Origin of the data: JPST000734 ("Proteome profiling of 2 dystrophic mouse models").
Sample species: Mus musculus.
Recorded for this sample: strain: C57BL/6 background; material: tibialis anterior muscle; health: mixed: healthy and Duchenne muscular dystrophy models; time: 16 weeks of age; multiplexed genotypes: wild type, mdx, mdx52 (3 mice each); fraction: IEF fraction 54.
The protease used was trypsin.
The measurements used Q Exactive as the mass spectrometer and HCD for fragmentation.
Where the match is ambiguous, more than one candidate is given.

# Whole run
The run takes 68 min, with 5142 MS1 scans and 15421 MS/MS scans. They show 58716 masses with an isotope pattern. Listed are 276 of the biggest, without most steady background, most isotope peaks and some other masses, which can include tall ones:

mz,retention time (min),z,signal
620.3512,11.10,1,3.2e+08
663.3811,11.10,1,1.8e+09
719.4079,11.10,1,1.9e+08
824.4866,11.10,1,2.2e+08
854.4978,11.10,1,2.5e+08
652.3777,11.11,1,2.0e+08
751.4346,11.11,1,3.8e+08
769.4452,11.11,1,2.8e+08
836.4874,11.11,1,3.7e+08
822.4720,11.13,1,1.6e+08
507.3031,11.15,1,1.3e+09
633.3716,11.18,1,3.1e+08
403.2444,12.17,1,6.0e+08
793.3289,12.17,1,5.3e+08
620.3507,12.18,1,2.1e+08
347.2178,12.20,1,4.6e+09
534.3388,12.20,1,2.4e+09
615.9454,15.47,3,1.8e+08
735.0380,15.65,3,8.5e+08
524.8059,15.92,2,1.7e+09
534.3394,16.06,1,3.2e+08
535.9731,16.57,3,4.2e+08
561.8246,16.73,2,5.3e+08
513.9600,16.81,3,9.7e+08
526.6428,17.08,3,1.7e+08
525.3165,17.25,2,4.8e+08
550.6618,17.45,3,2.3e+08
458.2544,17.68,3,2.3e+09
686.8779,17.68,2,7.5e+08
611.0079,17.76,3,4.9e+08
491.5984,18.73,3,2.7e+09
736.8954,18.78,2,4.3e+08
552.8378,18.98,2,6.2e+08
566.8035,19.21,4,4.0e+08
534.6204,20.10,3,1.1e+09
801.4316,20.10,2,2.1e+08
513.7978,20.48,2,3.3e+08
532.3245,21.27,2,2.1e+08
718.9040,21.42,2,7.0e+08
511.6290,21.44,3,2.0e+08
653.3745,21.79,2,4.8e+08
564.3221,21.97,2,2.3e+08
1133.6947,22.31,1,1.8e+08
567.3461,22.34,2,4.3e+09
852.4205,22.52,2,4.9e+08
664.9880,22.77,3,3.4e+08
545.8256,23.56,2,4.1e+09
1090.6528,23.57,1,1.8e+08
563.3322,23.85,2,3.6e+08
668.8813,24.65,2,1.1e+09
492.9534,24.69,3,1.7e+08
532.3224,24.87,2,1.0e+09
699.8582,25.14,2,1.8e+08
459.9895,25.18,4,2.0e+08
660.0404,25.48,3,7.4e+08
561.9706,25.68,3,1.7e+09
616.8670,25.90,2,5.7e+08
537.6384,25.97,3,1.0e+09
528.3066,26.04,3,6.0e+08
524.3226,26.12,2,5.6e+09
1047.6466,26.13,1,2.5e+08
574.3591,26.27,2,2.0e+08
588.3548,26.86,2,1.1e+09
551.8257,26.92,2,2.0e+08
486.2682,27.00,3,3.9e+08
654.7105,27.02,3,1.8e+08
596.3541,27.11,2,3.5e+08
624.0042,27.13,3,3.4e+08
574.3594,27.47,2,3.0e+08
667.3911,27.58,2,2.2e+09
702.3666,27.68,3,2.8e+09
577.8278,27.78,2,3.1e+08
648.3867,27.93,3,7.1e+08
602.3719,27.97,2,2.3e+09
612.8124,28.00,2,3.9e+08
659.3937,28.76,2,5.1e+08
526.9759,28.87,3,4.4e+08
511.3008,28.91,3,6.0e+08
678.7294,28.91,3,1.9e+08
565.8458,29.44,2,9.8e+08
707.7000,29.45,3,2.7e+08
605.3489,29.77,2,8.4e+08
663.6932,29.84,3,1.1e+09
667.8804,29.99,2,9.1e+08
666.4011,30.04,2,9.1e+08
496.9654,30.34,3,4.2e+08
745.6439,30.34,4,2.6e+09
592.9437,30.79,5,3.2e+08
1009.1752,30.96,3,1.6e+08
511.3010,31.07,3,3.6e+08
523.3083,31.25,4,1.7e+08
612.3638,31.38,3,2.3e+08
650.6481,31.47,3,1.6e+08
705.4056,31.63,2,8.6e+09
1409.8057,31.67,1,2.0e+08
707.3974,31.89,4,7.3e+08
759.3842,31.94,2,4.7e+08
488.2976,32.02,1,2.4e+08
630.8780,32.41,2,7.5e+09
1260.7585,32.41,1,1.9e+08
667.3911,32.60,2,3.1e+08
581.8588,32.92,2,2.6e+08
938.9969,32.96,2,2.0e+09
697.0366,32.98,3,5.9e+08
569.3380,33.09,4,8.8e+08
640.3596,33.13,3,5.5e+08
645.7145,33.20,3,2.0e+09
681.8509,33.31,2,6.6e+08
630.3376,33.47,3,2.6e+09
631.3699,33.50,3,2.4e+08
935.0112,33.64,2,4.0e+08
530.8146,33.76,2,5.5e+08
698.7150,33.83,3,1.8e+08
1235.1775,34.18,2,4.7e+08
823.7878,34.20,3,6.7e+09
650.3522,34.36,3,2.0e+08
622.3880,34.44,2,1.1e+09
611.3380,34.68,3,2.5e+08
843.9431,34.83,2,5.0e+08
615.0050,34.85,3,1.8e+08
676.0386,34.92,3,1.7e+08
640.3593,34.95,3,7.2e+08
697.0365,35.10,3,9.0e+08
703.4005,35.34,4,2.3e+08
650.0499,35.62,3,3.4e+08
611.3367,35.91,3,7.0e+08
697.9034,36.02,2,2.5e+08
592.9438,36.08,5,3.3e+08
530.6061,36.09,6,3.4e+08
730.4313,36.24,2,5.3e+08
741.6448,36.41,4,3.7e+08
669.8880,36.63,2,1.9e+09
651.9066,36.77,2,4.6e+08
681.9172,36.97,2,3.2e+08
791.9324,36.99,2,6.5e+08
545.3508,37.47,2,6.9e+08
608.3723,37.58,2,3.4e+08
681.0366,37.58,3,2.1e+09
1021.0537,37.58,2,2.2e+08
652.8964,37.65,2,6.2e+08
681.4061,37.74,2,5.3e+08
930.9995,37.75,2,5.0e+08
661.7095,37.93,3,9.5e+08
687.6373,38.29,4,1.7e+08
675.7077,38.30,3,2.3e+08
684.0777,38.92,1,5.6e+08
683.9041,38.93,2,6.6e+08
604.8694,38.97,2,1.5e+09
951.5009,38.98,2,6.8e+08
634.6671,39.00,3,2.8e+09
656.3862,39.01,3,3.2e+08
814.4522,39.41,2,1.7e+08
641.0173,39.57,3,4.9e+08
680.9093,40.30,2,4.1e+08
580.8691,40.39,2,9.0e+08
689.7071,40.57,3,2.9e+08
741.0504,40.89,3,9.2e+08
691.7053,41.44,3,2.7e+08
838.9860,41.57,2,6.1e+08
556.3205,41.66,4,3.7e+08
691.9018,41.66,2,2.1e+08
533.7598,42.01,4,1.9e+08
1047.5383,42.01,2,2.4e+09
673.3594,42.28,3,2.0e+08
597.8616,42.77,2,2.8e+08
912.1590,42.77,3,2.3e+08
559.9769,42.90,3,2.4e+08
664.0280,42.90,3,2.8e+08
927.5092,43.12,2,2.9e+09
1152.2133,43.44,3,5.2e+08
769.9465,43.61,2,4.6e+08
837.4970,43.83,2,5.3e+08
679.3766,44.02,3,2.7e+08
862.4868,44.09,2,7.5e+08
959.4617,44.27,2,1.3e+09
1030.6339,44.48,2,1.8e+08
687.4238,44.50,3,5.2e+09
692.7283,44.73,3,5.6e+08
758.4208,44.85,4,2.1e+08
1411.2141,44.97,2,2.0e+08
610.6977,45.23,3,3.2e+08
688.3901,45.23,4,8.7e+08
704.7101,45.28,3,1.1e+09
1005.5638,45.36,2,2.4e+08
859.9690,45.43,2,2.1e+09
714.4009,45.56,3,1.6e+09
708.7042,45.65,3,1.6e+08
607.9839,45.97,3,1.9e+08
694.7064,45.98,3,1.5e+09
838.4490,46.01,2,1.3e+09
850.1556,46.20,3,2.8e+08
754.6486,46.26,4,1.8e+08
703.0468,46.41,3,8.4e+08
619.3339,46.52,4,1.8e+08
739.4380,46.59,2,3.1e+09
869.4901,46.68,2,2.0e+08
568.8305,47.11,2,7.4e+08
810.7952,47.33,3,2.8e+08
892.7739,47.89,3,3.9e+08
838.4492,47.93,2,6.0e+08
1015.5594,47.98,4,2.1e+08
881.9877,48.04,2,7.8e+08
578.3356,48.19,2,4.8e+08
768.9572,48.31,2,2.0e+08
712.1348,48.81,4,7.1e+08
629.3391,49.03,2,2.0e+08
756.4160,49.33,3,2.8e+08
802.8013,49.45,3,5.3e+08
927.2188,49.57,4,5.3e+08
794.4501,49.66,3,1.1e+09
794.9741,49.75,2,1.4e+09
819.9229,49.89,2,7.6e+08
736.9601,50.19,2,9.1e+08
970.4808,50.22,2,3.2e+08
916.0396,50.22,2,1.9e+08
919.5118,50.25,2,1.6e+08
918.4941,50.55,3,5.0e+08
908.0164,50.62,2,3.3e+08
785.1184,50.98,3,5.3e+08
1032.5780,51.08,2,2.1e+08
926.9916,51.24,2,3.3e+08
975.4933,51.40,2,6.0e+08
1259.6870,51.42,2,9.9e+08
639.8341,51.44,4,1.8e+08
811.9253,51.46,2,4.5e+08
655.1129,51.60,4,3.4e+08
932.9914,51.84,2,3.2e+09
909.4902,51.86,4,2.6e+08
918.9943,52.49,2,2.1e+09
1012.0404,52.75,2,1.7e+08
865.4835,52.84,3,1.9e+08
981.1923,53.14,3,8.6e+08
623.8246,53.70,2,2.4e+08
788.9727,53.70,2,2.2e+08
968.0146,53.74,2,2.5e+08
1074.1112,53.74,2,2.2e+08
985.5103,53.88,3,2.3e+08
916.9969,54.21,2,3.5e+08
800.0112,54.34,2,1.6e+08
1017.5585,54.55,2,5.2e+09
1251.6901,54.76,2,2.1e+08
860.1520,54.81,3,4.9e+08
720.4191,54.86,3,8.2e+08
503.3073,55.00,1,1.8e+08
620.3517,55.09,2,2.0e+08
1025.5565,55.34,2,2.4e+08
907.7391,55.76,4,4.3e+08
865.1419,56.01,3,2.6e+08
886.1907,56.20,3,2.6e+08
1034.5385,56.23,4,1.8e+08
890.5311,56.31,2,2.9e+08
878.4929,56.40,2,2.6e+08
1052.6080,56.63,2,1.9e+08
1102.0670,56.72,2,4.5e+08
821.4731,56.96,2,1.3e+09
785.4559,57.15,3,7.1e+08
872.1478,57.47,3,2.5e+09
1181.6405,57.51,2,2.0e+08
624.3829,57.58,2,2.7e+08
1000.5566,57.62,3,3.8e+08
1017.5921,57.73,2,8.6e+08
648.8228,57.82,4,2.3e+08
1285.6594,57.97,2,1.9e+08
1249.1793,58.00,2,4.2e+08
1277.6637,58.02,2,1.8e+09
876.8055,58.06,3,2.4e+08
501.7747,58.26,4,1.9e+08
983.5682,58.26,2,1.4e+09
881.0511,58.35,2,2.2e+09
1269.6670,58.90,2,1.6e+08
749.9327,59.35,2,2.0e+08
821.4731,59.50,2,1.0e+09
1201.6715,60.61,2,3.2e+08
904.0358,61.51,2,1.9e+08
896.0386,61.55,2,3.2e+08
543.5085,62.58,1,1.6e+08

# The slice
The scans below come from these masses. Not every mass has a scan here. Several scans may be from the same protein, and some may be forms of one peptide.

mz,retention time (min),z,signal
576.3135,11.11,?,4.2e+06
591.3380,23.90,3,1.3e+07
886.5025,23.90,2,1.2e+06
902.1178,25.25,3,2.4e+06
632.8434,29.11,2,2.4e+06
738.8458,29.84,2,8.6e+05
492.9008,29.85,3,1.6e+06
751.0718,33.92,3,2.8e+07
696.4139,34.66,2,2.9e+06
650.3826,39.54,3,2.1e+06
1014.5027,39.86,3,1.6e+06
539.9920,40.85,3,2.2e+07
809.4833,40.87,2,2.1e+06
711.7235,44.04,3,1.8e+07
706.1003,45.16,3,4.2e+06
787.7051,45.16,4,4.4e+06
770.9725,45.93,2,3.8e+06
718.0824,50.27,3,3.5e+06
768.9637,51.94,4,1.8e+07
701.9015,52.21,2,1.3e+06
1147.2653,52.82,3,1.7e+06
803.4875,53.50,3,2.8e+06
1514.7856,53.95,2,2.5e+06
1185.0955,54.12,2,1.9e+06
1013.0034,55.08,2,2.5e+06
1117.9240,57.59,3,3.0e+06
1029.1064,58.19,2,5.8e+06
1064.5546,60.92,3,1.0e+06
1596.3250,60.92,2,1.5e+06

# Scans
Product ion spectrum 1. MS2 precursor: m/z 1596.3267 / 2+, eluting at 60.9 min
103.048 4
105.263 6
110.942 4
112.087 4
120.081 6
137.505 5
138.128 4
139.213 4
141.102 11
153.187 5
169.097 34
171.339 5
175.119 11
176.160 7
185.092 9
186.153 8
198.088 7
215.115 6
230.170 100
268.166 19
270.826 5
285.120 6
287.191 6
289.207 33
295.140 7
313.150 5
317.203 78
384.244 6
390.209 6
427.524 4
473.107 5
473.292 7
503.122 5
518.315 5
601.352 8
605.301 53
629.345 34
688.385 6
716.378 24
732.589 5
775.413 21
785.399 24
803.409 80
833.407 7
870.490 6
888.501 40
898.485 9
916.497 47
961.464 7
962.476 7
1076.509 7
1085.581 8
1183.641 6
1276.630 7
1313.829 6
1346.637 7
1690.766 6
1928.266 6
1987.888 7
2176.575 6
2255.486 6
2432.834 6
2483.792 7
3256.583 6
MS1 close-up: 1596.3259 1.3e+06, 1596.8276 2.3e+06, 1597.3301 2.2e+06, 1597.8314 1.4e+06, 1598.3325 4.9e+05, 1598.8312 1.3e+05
Matches:
* (tmt)-SPSQSSLPAVVVETFSATVNGAVEGSAGTGR 0.90
From: a variant or close relative of Myc box-dependent-interacting protein 1 (Bin1, O08539)
Ion assignments:
intact tag 230.170
b6 803.409
b1 317.203
y7 605.301
b7 916.497
a7 888.501
internal PA 169.097
b4 629.345
a1 289.207
b6-H2O 785.399
b5 716.378
a6 775.413
internal PAV 268.166
internal PA-CO 141.102
y1 175.119
b7-H2O 898.485
internal PS 185.092
a4 601.352
y9 833.407
y11 961.464
internal PSQ-H2O 295.140
a3 473.292
y4 390.209
y2-NH3 215.115
b10 1183.641
a5 688.385
Imm-F 120.081
internal PSQ 313.150
Imm-R-NH3 112.087

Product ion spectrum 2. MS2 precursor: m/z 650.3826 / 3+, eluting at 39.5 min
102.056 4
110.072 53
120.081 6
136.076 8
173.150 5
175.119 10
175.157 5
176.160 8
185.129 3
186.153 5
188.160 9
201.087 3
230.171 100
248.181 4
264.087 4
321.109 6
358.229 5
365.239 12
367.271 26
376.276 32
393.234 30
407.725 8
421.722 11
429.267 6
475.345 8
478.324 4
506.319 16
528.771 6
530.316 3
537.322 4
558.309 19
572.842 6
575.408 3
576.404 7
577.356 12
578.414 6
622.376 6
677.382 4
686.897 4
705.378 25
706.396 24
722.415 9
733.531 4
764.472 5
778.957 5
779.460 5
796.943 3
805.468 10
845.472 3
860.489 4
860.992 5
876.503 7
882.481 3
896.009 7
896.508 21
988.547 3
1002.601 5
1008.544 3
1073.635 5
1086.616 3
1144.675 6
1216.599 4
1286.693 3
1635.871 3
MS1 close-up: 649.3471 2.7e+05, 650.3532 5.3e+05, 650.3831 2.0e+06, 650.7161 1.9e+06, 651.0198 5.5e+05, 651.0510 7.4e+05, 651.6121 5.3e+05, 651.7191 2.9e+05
Matches:
* (tmt)-YLAEVAAGD(-h2o)DK(tmt)K(tmt) 0.45
* (tmt)-YLAEVAAGDD(-h2o)K(tmt)K(tmt) 0.45
Too few site-determining ions to place the modification firmly.
From: 14-3-3 protein zeta/delta (Ywhaz, P63101)
Ion assignments for the first candidate:
intact tag 230.171
y1 376.276
b1 393.234
y2^2+ 367.271
b4 706.396
b2 506.319
a1 365.239
b3 577.356
b5 805.468
y10^2+ 722.415
Imm-Y 136.076
b6 876.503
y7^2+ 572.842
y7 1144.675
y8^2+ 622.376
y11^2+ 13C 779.460
y5 1002.601
y11^2+ 778.957
y6 1073.635
a2 478.324
y9^2+ 686.897
Imm-E 102.056
y6^2+ 537.322
y2 733.531
b10 1216.599

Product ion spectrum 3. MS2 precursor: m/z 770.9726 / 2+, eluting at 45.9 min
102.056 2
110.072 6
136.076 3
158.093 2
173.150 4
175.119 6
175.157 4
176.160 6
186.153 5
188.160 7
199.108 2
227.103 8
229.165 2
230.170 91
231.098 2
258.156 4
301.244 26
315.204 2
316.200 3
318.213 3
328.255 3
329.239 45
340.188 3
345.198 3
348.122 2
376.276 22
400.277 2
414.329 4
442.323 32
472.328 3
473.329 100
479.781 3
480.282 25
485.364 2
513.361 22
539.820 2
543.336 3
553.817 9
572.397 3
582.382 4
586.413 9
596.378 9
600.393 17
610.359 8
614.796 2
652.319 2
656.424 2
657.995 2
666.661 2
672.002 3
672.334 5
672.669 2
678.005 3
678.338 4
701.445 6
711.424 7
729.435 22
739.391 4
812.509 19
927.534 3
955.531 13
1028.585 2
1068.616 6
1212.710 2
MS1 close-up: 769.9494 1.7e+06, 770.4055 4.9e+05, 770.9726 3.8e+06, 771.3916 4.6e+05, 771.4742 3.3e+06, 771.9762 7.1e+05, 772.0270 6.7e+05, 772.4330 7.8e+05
Matches:
* (tmt)-VLASEPEIPK(tmt) 0.99
From: Adenylate kinase 2, mitochondrial (Ak2, Q9WTP6)
Ion assignments:
y2 473.329
intact tag 230.170
b1 329.239
b2 442.323
a1 301.244
y1 376.276
b5 729.435
b3 513.361
y5 812.509
b4 600.393
b7 955.531
y3 586.413
internal EP 227.103
b5-H2O 711.424
a5 701.445
b8 1068.616
b4-H2O 582.382
a2 414.329
a7 927.534
a4 572.397
internal PEI 340.188
Imm-E 102.056
y7 1028.585
a3 485.364
y9 1212.710
internal EP-CO 199.108

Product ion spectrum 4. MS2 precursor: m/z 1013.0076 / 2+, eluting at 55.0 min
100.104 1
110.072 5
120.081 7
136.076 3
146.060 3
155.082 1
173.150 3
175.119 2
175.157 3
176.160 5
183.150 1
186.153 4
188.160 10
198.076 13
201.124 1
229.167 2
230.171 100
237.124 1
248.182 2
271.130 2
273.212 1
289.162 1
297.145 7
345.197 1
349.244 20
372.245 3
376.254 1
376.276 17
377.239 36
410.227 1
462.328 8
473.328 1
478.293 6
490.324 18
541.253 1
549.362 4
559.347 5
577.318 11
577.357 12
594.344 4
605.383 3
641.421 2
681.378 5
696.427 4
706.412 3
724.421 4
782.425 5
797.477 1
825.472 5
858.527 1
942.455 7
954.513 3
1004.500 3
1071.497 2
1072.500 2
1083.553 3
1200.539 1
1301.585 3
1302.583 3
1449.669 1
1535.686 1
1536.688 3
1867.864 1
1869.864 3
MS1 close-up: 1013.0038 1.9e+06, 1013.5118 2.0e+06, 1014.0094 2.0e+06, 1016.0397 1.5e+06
Matches:
* (tmt)-FLSFTEEC(cam)TSW(diox)K(tmt) 0.90
From: von Willebrand factor A domain-containing protein 8 (Vwa8, Q8CC88)
Ion assignments:
intact tag 230.171
b1 377.239
a1 349.244
b2 490.324
y1 376.276
b3 577.357
y2-NH3 577.318
a2 462.328
Imm-F 120.081
y5 942.455
y4 782.425
b3-H2O 559.347
b5 825.472
y3 681.378
a3 549.362
y2 594.344
b4 724.421
a4 696.427
b6 954.513
b7 1083.553
b4-H2O 706.412
y8 13C 1302.583
y8 1301.585
parent-NH3^2+ 1004.500
y6 13C 1072.500
y6 1071.497
y7 1200.539
y10 1535.686
internal LS 201.124
a5 797.477

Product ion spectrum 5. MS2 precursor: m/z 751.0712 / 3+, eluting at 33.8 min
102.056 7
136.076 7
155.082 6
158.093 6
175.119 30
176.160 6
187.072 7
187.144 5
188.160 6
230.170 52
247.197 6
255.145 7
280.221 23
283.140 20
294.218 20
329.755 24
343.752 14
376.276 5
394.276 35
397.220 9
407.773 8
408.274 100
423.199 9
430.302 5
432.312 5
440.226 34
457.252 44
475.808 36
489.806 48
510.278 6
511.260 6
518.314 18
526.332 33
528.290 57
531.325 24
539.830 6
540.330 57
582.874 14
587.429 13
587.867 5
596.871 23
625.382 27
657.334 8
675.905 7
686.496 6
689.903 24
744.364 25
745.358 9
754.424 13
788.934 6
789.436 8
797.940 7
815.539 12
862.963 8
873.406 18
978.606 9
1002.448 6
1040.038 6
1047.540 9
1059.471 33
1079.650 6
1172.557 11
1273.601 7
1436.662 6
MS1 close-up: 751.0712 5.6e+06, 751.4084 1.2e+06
Matches:
* (tmt)-K(tmt)VEYTLGEESEAPGQR 0.99
From: Eukaryotic translation initiation factor 4 gamma 1 (Eif4g1, Q6NZJ6)
Ion assignments:
b3^2+ 408.274
y5 528.290
b5^2+ 540.330
intact tag 230.170
b4^2+ 489.806
y4 457.252
y4-NH3 440.226
y10 1059.471
y1 175.119
b7^2+ 625.382
y7 744.364
b5-H2O^2+ 531.325
b8^2+ 689.903
b6^2+ 596.871
internal PGQ 283.140
b1^2+ 294.218
y8 873.406
b2^2+ 343.752
b1 587.429
b9^2+ 754.424
b3 815.539
y11 1172.557
b4 978.606
b10-H2O^2+ 13C 789.436
y6 657.334
b10^2+ 797.940
internal GE 187.072
y12 1273.601
Imm-Y 136.076
Imm-E 102.056
y5-NH3 511.260
y9 1002.448
b5 1079.650
y13 1436.662
b10-H2O^2+ 788.934
b2 686.496
internal PG 155.082
y1-NH3 158.093
b6-H2O^2+ 587.867

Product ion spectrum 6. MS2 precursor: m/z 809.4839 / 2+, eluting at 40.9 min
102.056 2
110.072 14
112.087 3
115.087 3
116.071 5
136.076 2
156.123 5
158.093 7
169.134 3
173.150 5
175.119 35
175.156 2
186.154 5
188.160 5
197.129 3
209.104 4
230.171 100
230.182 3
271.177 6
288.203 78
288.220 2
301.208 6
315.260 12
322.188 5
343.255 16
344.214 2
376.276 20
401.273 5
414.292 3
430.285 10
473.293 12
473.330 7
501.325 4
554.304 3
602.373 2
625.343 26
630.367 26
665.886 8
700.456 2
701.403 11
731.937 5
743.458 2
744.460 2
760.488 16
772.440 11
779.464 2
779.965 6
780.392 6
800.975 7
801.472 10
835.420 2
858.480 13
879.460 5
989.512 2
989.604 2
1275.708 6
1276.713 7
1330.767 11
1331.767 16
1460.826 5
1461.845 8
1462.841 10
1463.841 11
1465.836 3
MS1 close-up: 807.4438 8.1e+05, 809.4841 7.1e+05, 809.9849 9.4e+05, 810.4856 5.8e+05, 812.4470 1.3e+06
Matches:
* (tmt)-LSAELDK(tmt)DLR 0.99
From: Vinexin (Sorbs3, Q9R1Z8)
Ion assignments:
intact tag 230.171
y2 288.203
y1 175.119
b4 630.367
b1 343.255
b8 13C 1331.767
y4 760.488
b6 858.480
internal DK(tmt) 473.293
a1 315.260
internal LDK(tmt)D 701.403
b8 1330.767
b2 430.285
parent-NH3^2+ 13C 801.472
b8^2+ 665.886
a3 473.330
parent-NH3^2+ 800.975
y9 13C 1276.713
y1-NH3 158.093
y2-NH3 271.177
y9 1275.708
b3 501.325
Imm-R-NH3 112.087
b5 743.458
Imm-E 102.056
a4 602.373

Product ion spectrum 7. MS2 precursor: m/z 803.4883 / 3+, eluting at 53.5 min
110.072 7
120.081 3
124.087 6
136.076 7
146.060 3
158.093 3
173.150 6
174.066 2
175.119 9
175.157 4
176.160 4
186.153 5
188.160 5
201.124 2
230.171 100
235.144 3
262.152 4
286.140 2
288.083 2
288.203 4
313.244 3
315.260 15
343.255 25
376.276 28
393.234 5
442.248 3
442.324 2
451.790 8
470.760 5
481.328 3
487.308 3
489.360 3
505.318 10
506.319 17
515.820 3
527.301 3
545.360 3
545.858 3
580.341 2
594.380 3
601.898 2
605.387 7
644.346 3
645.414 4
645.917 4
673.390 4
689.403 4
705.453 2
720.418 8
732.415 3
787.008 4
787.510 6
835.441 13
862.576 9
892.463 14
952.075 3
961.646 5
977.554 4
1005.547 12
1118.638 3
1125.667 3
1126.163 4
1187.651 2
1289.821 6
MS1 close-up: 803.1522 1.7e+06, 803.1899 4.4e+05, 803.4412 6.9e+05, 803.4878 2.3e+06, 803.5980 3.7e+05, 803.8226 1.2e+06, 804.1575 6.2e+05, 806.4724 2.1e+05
Matches:
* (tmt)-IYVDDGLISLQVK(tmt)EK(tmt) selected as M+1 0.99
From: Pyruvate kinase PKM (Pkm, P52480)
Ion assignments:
intact tag 230.171
y1 376.276
b1 343.255
b2 506.319
a1 315.260
b6 892.463
b5 835.441
b7 1005.547
y2 505.318
y3 862.576
b4 720.418
b3 605.387
Imm-Y 136.076
y10^2+ 13C 787.510
y7 1289.821
y4 961.646
y7^2+ 13C 645.917
y7^2+ 645.414
y10^2+ 787.008
a7 977.554
b8 1118.638
y2-H2O 487.308
b13^2+ 952.075
y4^2+ 481.328
y5^2+ 13C 545.858
y5^2+ 545.360
internal IS 201.124
internal DDG 288.083
internal DGL 286.140
y6^2+ 601.898
b9-H2O 1187.651

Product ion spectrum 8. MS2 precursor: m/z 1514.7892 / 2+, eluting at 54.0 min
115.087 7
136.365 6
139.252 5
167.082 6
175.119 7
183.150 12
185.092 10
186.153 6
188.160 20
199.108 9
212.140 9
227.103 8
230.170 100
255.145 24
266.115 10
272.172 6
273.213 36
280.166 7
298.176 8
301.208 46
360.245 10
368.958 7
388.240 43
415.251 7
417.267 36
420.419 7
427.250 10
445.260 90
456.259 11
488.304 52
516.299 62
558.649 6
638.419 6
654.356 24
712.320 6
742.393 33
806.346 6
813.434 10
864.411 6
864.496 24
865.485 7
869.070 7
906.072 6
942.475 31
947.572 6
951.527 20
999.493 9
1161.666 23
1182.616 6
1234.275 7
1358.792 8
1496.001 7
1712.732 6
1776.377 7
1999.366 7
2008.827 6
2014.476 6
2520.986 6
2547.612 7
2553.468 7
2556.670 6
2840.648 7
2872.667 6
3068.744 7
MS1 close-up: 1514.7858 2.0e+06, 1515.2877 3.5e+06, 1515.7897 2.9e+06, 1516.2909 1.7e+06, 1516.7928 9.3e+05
Matches:
* (tmt)-ASGAPEAEGPLSC(cam)QSPVPISPLPTPSPR 0.99
From: calcium/calmodulin-dependent protein kinase (Camk2b, Q5SVJ0)
Ion assignments:
intact tag 230.170
b3 445.260
b4 516.299
a4 488.304
b1 301.208
b2 388.240
a3 417.267
a1 273.213
b6 742.393
b8 942.475
y8 864.496
y6 654.356
y2-NH3 255.145
y11 1161.666
y9 951.527
y4 456.259
b7 813.434
a2 360.245
b3-H2O 427.250
internal SP 185.092
b9 999.493
internal PT 199.108
internal PE 227.103
internal PLS 298.176
y1 175.119
internal PLS-H2O 280.166
internal SP-H2O 167.082
y2 272.172

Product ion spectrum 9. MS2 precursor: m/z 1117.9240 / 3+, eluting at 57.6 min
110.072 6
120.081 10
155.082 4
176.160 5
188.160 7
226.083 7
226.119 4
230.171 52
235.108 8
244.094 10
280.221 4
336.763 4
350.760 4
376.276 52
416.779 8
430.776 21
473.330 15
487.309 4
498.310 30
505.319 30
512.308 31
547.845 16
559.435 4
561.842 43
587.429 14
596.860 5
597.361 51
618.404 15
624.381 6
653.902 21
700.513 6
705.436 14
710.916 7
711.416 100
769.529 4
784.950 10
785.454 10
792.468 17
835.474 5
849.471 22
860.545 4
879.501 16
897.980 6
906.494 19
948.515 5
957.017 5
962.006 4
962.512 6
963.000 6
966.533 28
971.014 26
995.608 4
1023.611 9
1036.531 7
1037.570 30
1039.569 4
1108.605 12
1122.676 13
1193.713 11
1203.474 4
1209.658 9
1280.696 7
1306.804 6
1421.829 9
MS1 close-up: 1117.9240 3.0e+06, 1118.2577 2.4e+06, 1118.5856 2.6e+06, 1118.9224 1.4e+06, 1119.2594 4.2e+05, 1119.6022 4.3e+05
Matches:
* (tmt)-K(tmt)LC(cam)YVALDFENEMATAASSSSLEK(tmt) 0.99
From: Actin, alpha skeletal muscle (Acta1, P68134) (or a close relative)
Ion assignments:
b8^2+ 711.416
y1 376.276
intact tag 230.171
b6^2+ 597.361
b5^2+ 561.842
b4^2+ 512.308
y2 505.319
y8 1037.570
y7 966.533
b12^2+ 971.014
b10^2+ 849.471
b3^2+ 430.776
b7^2+ 653.902
b11^2+ 906.494
y5 792.468
y6 879.501
y3 618.404
y4 705.436
b1 587.429
b5 1122.676
y9 1108.605
b6 1193.713
b9^2+ 13C 785.454
internal EN 244.094
Imm-F 120.081
b9^2+ 784.950
b4 1023.611
y10 1209.658
b8 1421.829
b13^2+ 1036.531
y11 1280.696
internal EN-H2O 226.083
b11-NH3^2+ 897.980
b7 1306.804
b2 700.513
b12-H2O^2+ 13C 962.512
y7-H2O 948.515
y2-H2O 487.309
a4 995.608
b12-H2O^2+ 962.006
b3 860.545
a1 559.435
b2^2+ 350.760

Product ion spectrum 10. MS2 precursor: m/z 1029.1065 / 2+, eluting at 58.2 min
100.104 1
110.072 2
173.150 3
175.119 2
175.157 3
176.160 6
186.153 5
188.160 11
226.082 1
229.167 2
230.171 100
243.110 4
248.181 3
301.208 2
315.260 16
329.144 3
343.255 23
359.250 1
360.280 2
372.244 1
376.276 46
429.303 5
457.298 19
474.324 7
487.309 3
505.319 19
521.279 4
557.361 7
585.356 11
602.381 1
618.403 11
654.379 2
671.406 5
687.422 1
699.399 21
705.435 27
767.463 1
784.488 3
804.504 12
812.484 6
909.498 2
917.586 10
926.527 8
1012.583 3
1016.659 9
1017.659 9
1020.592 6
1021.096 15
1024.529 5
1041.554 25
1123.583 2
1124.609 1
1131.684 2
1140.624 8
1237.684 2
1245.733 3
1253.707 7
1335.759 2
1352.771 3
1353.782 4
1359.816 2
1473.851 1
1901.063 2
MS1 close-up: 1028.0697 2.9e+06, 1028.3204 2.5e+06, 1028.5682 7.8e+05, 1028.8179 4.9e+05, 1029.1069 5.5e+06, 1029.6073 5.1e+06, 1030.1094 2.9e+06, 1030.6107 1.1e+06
Matches:
* (tmt)-LNQNLNDVLVSLEK(tmt) 0.99
From: Myc box-dependent-interacting protein 1 (Bin1, O08539)
Ion assignments:
intact tag 230.171
y1 376.276
y4 705.435
b7 1041.554
b1 343.255
b4 699.399
y2 505.319
b2 457.298
a1 315.260
y5 804.504
y3 618.403
b3 585.356
y6 917.586
y7 13C 1017.659
y7 1016.659
b6 926.527
b8 1140.624
b9 1253.707
a3 557.361
parent-NH3^2+ 1020.592
b5 812.484
b7-NH3 1024.529
a4 671.406
a2 429.303
b10 13C 1353.782
internal NQ 243.110
a5 784.488
b10 1352.771
y9 1245.733
y2-H2O 487.309
internal NDV 329.144
b6-NH3 909.498
y8 1131.684
b10-NH3 1335.759
y1-NH3 359.250
y4-H2O 687.422

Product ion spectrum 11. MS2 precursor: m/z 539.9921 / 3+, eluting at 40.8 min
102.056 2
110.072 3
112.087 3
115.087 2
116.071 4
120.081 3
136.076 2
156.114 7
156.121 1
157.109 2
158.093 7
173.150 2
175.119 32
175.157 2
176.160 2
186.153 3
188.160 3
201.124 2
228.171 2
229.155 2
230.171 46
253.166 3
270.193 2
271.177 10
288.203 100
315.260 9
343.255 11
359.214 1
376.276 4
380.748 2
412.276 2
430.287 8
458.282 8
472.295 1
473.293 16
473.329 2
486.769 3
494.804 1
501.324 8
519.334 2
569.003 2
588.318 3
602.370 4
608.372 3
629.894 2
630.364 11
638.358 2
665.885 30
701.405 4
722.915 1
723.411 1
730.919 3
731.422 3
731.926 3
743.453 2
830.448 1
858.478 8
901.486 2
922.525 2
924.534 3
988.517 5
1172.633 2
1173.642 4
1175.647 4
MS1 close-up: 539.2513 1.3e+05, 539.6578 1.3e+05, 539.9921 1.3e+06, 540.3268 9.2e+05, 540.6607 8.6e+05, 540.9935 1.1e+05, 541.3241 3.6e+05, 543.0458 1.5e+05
The same neutral mass as scan 6, at another charge and at about the same time. The peaks in common include scan 6's b2, b3, b4, b5, b6, b8^2+, y1 and y2.
Matches:
* (tmt)-LSAELDK(tmt)DLR 0.99
From: Vinexin (Sorbs3, Q9R1Z8)
Ion assignments:
y2 288.203
intact tag 230.171
y1 175.119
b8^2+ 665.885
internal DK(tmt) 473.293
b4 630.364
b1 343.255
y2-NH3 271.177
a1 315.260
b3 501.324
b2 430.287
b6 858.478
y1-NH3 158.093
internal LDK(tmt)D 701.405
a4 602.370
Imm-R-NH3 112.087
b7^2+ 608.372
internal DK(tmt)D 588.318
b5 743.453
Imm-E 102.056
a3 473.329
y4^2+ 380.748
y2-H2O 270.193
y9^2+ 638.358
y1-H2O 157.109
b2-H2O 412.276
y6^2+ 494.804

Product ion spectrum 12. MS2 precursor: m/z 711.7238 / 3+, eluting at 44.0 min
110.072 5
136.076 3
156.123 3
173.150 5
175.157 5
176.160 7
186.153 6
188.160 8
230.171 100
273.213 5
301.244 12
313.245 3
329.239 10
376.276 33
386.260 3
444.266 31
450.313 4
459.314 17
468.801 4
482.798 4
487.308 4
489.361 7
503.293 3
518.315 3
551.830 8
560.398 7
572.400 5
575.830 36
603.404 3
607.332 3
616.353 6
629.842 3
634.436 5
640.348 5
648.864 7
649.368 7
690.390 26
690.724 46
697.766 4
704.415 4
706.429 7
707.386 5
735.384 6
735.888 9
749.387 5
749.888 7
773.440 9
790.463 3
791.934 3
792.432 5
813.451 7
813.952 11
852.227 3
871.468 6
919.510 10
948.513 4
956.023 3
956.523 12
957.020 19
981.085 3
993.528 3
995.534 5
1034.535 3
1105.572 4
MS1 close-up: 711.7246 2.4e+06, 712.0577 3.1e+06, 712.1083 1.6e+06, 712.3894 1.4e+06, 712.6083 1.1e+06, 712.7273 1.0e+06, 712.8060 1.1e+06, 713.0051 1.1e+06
Matches:
* (tmt)-VDYK(tmt)ADEW(diox)LM(ox)K(tmt) 0.90
From: Myosin-9 (Myh9, Q8VDD5) (or a close relative)
Ion assignments:
intact tag 230.171
parent-CH4SO^3+ 13C 690.724
b6^2+ 575.830
y1 376.276
b2 444.266
parent-CH4SO^3+ 690.390
y2-CH4SO 459.314
a1 301.244
y5-CH4SO 919.510
b1 329.239
b8^2+ 13C 749.888
b8^2+ 749.387
b7^2+ 640.348
y3-CH4SO 572.400
b4^2+ 482.798
y7-CH4SO 1105.572
b5^2+ 518.315
y4-CH4SO 790.463
b3 607.332
y6-CH4SO 1034.535
Imm-Y 136.076

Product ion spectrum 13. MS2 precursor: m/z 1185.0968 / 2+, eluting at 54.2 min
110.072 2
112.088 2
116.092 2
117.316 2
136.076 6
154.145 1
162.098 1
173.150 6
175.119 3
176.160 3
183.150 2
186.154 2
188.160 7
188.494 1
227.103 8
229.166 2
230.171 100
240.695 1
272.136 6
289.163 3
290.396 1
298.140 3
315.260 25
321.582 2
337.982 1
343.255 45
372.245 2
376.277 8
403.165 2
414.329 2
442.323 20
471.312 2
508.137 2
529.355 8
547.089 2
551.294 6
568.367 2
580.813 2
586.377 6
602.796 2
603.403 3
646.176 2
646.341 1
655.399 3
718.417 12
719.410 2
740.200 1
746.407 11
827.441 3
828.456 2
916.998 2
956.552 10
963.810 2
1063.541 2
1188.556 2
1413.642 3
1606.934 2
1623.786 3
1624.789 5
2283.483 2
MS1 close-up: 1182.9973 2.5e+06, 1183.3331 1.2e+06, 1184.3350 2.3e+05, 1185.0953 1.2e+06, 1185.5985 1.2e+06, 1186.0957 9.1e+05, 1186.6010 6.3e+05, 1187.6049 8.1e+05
Matches:
* (tmt)-IVSGC(cam)PLPEAC(cam)ELYYVNR 0.99
From: RNA cytidine acetyltransferase (Nat10, Q8K224)
Ion assignments:
intact tag 230.171
b1 343.255
a1 315.260
b2 442.323
a5 718.417
b5 746.407
b7 956.552
b3 529.355
internal PE 227.103
b4 586.377
y2-NH3 272.136
Imm-Y 136.076
y4 551.294
y13 13C 1624.789
y6 827.441
y13 1623.786
internal PEA 298.140
y1 175.119
y11 1413.642
y2 289.163
internal C(cam)EL 403.165
b4-H2O 568.367
a2 414.329
Imm-R-NH3 112.088

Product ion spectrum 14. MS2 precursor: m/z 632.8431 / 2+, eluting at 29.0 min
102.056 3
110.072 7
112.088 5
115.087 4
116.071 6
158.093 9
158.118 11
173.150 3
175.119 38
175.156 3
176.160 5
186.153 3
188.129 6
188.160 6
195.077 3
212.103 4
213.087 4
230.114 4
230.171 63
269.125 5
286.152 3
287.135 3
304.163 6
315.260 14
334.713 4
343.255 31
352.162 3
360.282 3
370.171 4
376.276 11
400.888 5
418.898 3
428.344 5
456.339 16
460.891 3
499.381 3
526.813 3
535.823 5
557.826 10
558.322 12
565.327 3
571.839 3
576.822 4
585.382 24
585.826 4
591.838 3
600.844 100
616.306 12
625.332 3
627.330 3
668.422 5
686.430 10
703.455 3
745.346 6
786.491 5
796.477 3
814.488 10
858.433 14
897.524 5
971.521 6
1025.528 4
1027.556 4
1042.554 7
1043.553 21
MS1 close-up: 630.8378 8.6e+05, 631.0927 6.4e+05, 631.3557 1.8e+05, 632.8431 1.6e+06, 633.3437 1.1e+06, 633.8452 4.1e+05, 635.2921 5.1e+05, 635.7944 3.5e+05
Matches:
* (tmt)-LIETQM(ox)ER 0.99
From: CCR4-NOT transcription complex subunit 3 (Cnot3, Q8K0V4)
Ion assignments:
parent-CH4SO^2+ 600.844
intact tag 230.171
y1 175.119
b1 343.255
b3 585.382
b2 456.339
a1 315.260
y7-CH4SO 858.433
y5-CH4SO 616.306
b4 686.430
b5 814.488
y1-NH3 158.093
y6-CH4SO 745.346
y2 304.163
b4-H2O 668.422
a2 428.344
b6-CH4SO 897.524
Imm-R-NH3 112.088
a5 786.491
y2-H2O 286.152
y2-NH3 287.135
Imm-E 102.056
b5-H2O 796.477

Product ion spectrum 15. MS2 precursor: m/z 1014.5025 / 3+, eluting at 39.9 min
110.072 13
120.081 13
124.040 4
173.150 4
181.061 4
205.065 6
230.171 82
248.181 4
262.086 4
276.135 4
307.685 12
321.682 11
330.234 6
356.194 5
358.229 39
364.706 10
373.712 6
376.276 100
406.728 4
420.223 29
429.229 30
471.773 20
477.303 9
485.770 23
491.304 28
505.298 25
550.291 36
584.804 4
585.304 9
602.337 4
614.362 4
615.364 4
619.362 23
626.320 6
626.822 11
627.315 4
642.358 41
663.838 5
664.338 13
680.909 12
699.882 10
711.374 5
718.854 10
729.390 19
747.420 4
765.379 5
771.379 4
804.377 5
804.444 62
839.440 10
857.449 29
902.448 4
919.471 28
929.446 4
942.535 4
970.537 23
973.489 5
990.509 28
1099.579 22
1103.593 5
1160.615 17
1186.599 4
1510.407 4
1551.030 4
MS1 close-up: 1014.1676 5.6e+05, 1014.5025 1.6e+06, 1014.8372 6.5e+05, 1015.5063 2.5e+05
Matches:
* (tmt)-QFHSQIESTGM(ox)NFQGLAN(deam)GQQDK(tmt) selected as M+1 0.90
From: Isoform 3 of Titin (Ttn, A2ASS6-3)
Ion assignments:
y1 376.276
intact tag 230.171
y5 804.444
b3 642.358
b1 358.229
b7^2+ 550.291
b5^2+ 429.229
b5-H2O^2+ 420.223
b5 857.449
y7 990.509
y2 491.304
y6 919.471
b2 505.298
b6^2+ 485.770
y3 619.362
b6 970.537
b7 1099.579
b4 729.390
y9 1160.615
Imm-F 120.081
Imm-H 110.072
b10-H2O^2+ 13C 664.338
b3^2+ 321.682
b5-H2O 839.440
b8-H2O^2+ 13C 585.304
a2 477.303
a1 330.234
internal GM(ox) 205.065
y7-NH3 973.489
b4-H2O^2+ 356.194
b4-H2O 711.374
b10-H2O^2+ 663.838
y8 1103.593
a3 13C 615.364
a6 942.535
y4 747.420
y3-NH3 602.337
a3 614.362
internal M(ox)N 262.086
b8 1186.599
internal FQ 276.135
b8-H2O^2+ 584.804
y6-NH3 902.448

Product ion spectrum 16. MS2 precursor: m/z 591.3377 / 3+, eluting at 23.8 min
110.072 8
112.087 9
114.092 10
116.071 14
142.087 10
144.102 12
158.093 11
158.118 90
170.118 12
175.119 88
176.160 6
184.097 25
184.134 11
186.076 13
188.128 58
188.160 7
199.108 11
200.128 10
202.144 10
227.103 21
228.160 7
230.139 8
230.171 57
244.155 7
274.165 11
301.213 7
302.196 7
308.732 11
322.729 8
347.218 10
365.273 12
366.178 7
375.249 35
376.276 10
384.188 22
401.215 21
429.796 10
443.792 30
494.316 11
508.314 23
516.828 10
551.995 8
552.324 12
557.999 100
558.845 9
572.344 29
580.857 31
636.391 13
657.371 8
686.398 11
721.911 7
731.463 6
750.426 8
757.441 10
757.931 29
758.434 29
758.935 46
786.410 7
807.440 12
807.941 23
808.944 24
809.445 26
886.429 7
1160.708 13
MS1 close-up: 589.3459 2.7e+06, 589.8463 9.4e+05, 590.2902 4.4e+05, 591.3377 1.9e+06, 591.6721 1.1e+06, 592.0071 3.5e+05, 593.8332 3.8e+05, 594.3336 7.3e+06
Matches:
* (tmt)-GK(tmt)LEEQK(succ)PER 0.90
From: Translationally-controlled tumor protein (Tpt1, P63028)
Ion assignments:
y1 175.119
intact tag 230.171
b4^2+ 443.792
b6^2+ 572.344
b5^2+ 508.314
y3-NH3 384.188
y3 401.215
b7^2+ 686.398
y1-NH3 158.093
Imm-R-NH3 112.087
b2^2+ 322.729
y6 886.429

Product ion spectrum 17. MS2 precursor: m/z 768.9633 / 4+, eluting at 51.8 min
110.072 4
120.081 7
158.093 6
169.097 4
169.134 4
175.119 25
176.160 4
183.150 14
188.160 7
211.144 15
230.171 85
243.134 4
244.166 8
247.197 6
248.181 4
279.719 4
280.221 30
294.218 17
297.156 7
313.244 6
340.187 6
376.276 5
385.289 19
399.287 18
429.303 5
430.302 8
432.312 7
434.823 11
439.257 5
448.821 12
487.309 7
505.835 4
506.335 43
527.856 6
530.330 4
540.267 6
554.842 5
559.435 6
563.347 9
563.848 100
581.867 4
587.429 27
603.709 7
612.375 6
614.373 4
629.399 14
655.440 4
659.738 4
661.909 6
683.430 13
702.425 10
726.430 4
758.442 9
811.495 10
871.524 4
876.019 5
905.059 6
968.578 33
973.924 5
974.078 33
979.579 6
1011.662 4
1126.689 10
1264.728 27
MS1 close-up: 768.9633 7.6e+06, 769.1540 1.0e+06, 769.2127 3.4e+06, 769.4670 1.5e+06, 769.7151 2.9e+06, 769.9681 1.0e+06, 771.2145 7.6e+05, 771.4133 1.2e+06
Matches:
* (tmt)-K(tmt)PLVDDPVEK(tmt)PAQPIEVLLER 0.99
From: Vinexin (Sorbs3, Q9R1Z8)
Ion assignments:
b6^2+ 563.848
intact tag 230.171
b5^2+ 506.335
y8 968.578
y15^2+ 974.078
b1 587.429
y11 1264.728
y1 175.119
b3^2+ 399.287
b1^2+ 294.218
internal PL 211.144
internal PL-CO 183.150
y5 629.399
internal PVEK(tmt) 683.430
b4^2+ 448.821
b13^3+ 702.425
y12^2+ 811.495
b6 1126.689
y6 758.442
internal PAQ 297.156
internal EK(tmt) 487.309
b10^3+ 603.709
internal PIE 340.187
a1 559.435
b7^2+ 612.375
b8^2+ 661.909
internal PLVDD 540.267
b10^2+ 905.059
y1-NH3 158.093
b6-H2O^2+ 554.842
y13^2+ 876.019
internal PIEV 439.257
b12^3+ 659.738
internal IE 243.134
b5 1011.662
b9^2+ 726.430
internal PA 169.097
y4 530.330
y7 871.524

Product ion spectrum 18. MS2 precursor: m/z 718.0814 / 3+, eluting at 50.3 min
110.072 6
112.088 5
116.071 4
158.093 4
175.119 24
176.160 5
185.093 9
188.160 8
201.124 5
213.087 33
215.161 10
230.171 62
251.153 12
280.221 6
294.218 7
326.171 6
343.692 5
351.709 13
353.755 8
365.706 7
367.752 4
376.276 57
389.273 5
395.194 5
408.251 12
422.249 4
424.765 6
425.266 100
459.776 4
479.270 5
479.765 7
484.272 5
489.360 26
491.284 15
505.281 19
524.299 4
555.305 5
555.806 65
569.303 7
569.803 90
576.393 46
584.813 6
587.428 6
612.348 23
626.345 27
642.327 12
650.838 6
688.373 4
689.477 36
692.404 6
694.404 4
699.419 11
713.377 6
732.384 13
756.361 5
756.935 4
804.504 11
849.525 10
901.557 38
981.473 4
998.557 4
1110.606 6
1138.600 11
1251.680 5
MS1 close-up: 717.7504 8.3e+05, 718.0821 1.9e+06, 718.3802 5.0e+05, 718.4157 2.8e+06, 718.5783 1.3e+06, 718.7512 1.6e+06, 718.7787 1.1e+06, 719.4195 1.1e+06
Matches:
* (tmt)-K(tmt)FDC(cam)ELPDISLK(tmt) 0.99
From: RB1-inducible coiled-coil protein 1 (Rb1cc1, Q9ESK9)
Ion assignments:
b3^2+ 425.266
b5^2+ 569.803
intact tag 230.171
y1 376.276
y3 576.393
y6 901.557
y4 689.477
internal PD 213.087
b6^2+ 626.345
y2 489.360
b4^2+ 505.281
b8^2+ 732.384
b5 1138.600
y5 804.504
b3 849.525
internal PD-CO 185.093
b1^2+ 294.218
a5 1110.606
b1 587.428
internal LPD 326.171
internal IS 201.124
b6 1251.680
b2^2+ 367.752

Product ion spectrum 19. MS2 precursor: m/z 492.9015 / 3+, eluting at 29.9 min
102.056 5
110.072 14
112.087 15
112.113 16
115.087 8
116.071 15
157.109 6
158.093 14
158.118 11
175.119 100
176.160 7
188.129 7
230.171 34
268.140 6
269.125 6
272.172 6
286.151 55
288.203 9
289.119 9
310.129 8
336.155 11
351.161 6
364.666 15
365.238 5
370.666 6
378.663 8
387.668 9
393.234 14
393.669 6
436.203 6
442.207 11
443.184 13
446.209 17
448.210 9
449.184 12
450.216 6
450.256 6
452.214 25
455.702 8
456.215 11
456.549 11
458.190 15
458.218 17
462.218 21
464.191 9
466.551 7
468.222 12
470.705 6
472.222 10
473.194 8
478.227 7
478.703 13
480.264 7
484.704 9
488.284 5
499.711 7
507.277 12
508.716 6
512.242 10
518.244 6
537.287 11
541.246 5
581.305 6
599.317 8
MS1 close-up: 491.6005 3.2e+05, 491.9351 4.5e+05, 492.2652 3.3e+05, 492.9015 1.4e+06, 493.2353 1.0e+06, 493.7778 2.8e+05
Matches:
* (tmt)-YSTPSGEALER plus a potassium ion in place of a proton (+37.956 Da), site not determined 0.90
From: Isoform 3 of Titin (Ttn, A2ASS6-3)
Ion assignments:
y1 175.119
y2-H2O 286.151
intact tag 230.171
Imm-R-NH3 112.087
y1-NH3 158.093
b1 393.234
b2 480.264
y1-H2O 157.109
y4 488.284
Imm-E 102.056
a1 365.238

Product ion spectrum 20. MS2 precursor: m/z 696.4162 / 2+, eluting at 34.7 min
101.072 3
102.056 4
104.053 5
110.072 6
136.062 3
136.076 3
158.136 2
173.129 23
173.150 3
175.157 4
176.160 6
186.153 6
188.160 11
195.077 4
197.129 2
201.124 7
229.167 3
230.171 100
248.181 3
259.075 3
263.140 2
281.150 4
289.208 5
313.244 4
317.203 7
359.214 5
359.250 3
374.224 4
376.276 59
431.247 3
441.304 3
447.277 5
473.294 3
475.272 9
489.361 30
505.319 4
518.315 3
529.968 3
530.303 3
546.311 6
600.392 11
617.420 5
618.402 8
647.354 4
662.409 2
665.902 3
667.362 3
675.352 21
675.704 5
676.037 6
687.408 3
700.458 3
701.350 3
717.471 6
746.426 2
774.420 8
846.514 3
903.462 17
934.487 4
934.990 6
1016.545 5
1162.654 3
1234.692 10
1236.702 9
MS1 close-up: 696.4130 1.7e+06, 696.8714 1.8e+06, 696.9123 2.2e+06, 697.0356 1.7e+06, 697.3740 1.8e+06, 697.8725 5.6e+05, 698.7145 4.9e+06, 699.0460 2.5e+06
Matches:
* (tmt)-SGTAEVELK(tmt) 0.90
From: Pyruvate kinase PKM (Pkm, P52480)
Ion assignments:
intact tag 230.171
y1 376.276
y2 489.361
b5 675.352
b7 903.462
y3-H2O 600.392
b3 475.272
y3 618.402
b6 774.420
b1 317.203
y4 717.471
b4 546.311
a3 447.277
a1 289.208
b8 1016.545
a5 647.354
b2 374.224
Imm-E 102.056
parent-H2O^2+ 687.408
y1-NH3 359.250
a4 518.315
y5 846.514
a6 746.426

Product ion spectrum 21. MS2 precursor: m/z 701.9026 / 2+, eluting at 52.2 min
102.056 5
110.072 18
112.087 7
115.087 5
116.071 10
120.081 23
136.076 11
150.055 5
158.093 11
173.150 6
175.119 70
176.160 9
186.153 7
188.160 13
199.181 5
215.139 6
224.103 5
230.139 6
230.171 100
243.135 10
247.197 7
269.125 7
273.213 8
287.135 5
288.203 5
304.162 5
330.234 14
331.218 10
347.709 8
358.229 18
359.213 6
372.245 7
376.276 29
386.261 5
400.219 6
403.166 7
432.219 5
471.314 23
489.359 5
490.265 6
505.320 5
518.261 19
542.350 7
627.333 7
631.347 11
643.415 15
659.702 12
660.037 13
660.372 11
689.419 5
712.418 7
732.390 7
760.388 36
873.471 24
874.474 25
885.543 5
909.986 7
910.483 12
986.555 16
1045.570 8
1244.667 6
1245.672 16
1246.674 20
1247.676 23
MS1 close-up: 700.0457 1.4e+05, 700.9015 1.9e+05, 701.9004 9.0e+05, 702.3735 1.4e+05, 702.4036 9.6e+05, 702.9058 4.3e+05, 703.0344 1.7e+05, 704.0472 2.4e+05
Matches:
* (tmt)-QC(cam)LELLLER 0.99
From: Serine/threonine-protein phosphatase 6 regulatory ankyrin repeat subunit B (Ankrd44, B2RXR6)
Ion assignments:
intact tag 230.171
y1 175.119
b4 760.388
b5 13C 874.474
b5 873.471
b2 518.261
b1 358.229
b6 986.555
y5 643.415
a1 330.234
y1-NH3 158.093
b3 631.347
y8 1045.570
internal C(cam)LE 403.166
Imm-R-NH3 112.087
a4 732.390
a2 490.265
y3-NH3 400.219
y2-NH3 287.135
Imm-E 102.056
y7 885.543
y2 304.162

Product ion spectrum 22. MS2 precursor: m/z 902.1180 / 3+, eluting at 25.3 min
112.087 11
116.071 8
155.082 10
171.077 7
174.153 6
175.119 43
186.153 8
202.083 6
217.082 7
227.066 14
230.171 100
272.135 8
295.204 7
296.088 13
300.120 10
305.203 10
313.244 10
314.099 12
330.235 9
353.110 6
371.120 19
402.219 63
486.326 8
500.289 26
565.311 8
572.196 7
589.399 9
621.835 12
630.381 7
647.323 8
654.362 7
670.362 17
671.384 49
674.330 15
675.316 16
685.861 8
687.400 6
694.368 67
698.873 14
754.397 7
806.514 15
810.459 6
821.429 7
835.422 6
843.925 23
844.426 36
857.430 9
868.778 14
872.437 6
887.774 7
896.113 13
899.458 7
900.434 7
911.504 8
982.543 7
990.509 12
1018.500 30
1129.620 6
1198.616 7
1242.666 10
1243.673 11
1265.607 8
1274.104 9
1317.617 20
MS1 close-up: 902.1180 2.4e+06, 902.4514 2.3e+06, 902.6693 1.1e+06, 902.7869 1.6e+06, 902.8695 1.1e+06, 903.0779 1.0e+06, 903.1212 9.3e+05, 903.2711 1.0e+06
Matches: no reliable match

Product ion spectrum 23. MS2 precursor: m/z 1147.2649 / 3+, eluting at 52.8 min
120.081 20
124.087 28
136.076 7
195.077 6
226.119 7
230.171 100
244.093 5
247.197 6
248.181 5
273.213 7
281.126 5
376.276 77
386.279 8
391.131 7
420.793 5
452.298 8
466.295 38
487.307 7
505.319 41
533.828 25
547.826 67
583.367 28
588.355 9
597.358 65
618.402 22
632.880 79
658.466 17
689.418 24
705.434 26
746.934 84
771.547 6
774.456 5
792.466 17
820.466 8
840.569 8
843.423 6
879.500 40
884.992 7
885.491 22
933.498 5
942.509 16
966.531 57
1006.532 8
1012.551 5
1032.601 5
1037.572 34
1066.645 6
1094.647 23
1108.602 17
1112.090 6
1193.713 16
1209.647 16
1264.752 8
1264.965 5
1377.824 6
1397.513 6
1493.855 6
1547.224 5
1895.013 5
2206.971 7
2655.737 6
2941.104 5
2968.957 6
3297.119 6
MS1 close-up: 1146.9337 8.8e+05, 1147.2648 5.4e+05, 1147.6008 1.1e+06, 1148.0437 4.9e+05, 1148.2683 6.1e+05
Compared with scan 9, the neutral mass is about 88.02 Da heavier. The peaks in common include scan 9's y3, y4, y5, y6, y7, y8, y9 and y10.
Matches:
* (tmt)-EK(tmt)LCYVALDFENEM(ox)ATAASSSSLEK(tmt) 0.99
From: Actin, alpha skeletal muscle (Acta1, P68134) (or a close relative)
Ion assignments:
intact tag 230.171
y1 376.276
y7 966.531
y2 505.319
y6 879.500
y8 1037.572
y4 705.434
y3 618.402
b11^2+ 885.491
Imm-F 120.081
y5 792.466
y9 1108.602
b12^2+ 942.509
y10 1209.647
Imm-Y 136.076
y2-H2O 487.307
internal NEM(ox) 391.131
b9 1493.855
y5-H2O 774.456
b12-H2O^2+ 933.498

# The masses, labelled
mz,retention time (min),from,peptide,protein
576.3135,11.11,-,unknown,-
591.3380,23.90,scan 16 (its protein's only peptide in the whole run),(tmt)-GK(tmt)LEEQK(succ)PER,Tpt1 (rests on one peptide)
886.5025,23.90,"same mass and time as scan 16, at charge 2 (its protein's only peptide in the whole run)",(tmt)-GK(tmt)LEEQK(succ)PER,Tpt1 (rests on one peptide)
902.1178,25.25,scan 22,unknown,-
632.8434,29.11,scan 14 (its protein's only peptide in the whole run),(tmt)-LIETQM(ox)ER,Cnot3 (rests on one peptide)
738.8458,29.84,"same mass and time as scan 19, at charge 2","(tmt)-YSTPSGEALER, carrying a potassium ion in place of a proton (+37.956 Da) at an undetermined site",Ttn
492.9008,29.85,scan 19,"(tmt)-YSTPSGEALER, carrying a potassium ion in place of a proton (+37.956 Da) at an undetermined site",Ttn
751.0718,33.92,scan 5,(tmt)-K(tmt)VEYTLGEESEAPGQR,Eif4g1
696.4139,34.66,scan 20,(tmt)-SGTAEVELK(tmt),Pkm
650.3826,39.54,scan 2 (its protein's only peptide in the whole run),(tmt)-YLAEVAAGD(-h2o)DK(tmt)K(tmt) (site uncertain),Ywhaz (rests on one peptide)
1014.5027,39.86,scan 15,(tmt)-QFHSQIESTGM(ox)NFQGLAN(deam)GQQDK(tmt) selected as M+1,Ttn
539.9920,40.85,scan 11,(tmt)-LSAELDK(tmt)DLR,Sorbs3
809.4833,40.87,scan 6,(tmt)-LSAELDK(tmt)DLR,Sorbs3
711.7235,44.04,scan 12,(tmt)-VDYK(tmt)ADEW(diox)LM(ox)K(tmt),Myh9 (or a close relative)
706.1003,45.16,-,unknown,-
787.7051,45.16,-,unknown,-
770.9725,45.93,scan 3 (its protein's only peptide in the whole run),(tmt)-VLASEPEIPK(tmt),Ak2 (rests on one peptide)
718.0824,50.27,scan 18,(tmt)-K(tmt)FDC(cam)ELPDISLK(tmt),Rb1cc1
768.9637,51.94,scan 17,(tmt)-K(tmt)PLVDDPVEK(tmt)PAQPIEVLLER,Sorbs3
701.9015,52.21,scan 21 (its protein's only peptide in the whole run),(tmt)-QC(cam)LELLLER,Ankrd44 (rests on one peptide)
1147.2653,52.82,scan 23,(tmt)-EK(tmt)LCYVALDFENEM(ox)ATAASSSSLEK(tmt),Acta1 (or a close relative)
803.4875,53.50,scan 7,(tmt)-IYVDDGLISLQVK(tmt)EK(tmt) selected as M+1,Pkm
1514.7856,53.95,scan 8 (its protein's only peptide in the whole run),(tmt)-ASGAPEAEGPLSC(cam)QSPVPISPLPTPSPR,Camk2b (rests on one peptide)
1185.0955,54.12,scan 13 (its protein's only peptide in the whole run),(tmt)-IVSGC(cam)PLPEAC(cam)ELYYVNR,Nat10 (rests on one peptide)
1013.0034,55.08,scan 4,(tmt)-FLSFTEEC(cam)TSW(diox)K(tmt),Vwa8
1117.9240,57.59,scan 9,(tmt)-K(tmt)LC(cam)YVALDFENEMATAASSSSLEK(tmt),Acta1 (or a close relative)
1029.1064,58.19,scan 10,(tmt)-LNQNLNDVLVSLEK(tmt),Bin1
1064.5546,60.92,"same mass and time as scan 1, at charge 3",(tmt)-SPSQSSLPAVVVETFSATVNGAVEGSAGTGR,a variant or close relative of Bin1
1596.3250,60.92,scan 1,(tmt)-SPSQSSLPAVVVETFSATVNGAVEGSAGTGR,a variant or close relative of Bin1

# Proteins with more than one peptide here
- Scans 1 and 10: 2 peptides of Myc box-dependent-interacting protein 1 (Bin1, O08539) or of its close relatives.
- Scans 6, 11 and 17: 2 peptides of Vinexin (Sorbs3, Q9R1Z8). These scans cover residues 315-335 and 340-349 of its 733 residues.
- Scans 7 and 20: 2 peptides of Pyruvate kinase PKM (Pkm, P52480). These scans cover residues 127-135 and 174-188 of its 531 residues.
- Scans 9 and 23: 2 peptides of Actin, alpha skeletal muscle (Acta1, P68134). These scans cover residues 216-240 of its 377 residues. Each could also come from a close relative.
- Scans 15 and 19: 2 peptides of Isoform 3 of Titin (Ttn, A2ASS6-3). These scans cover residues 4524-4546 and 4933-4943 of its 5508 residues.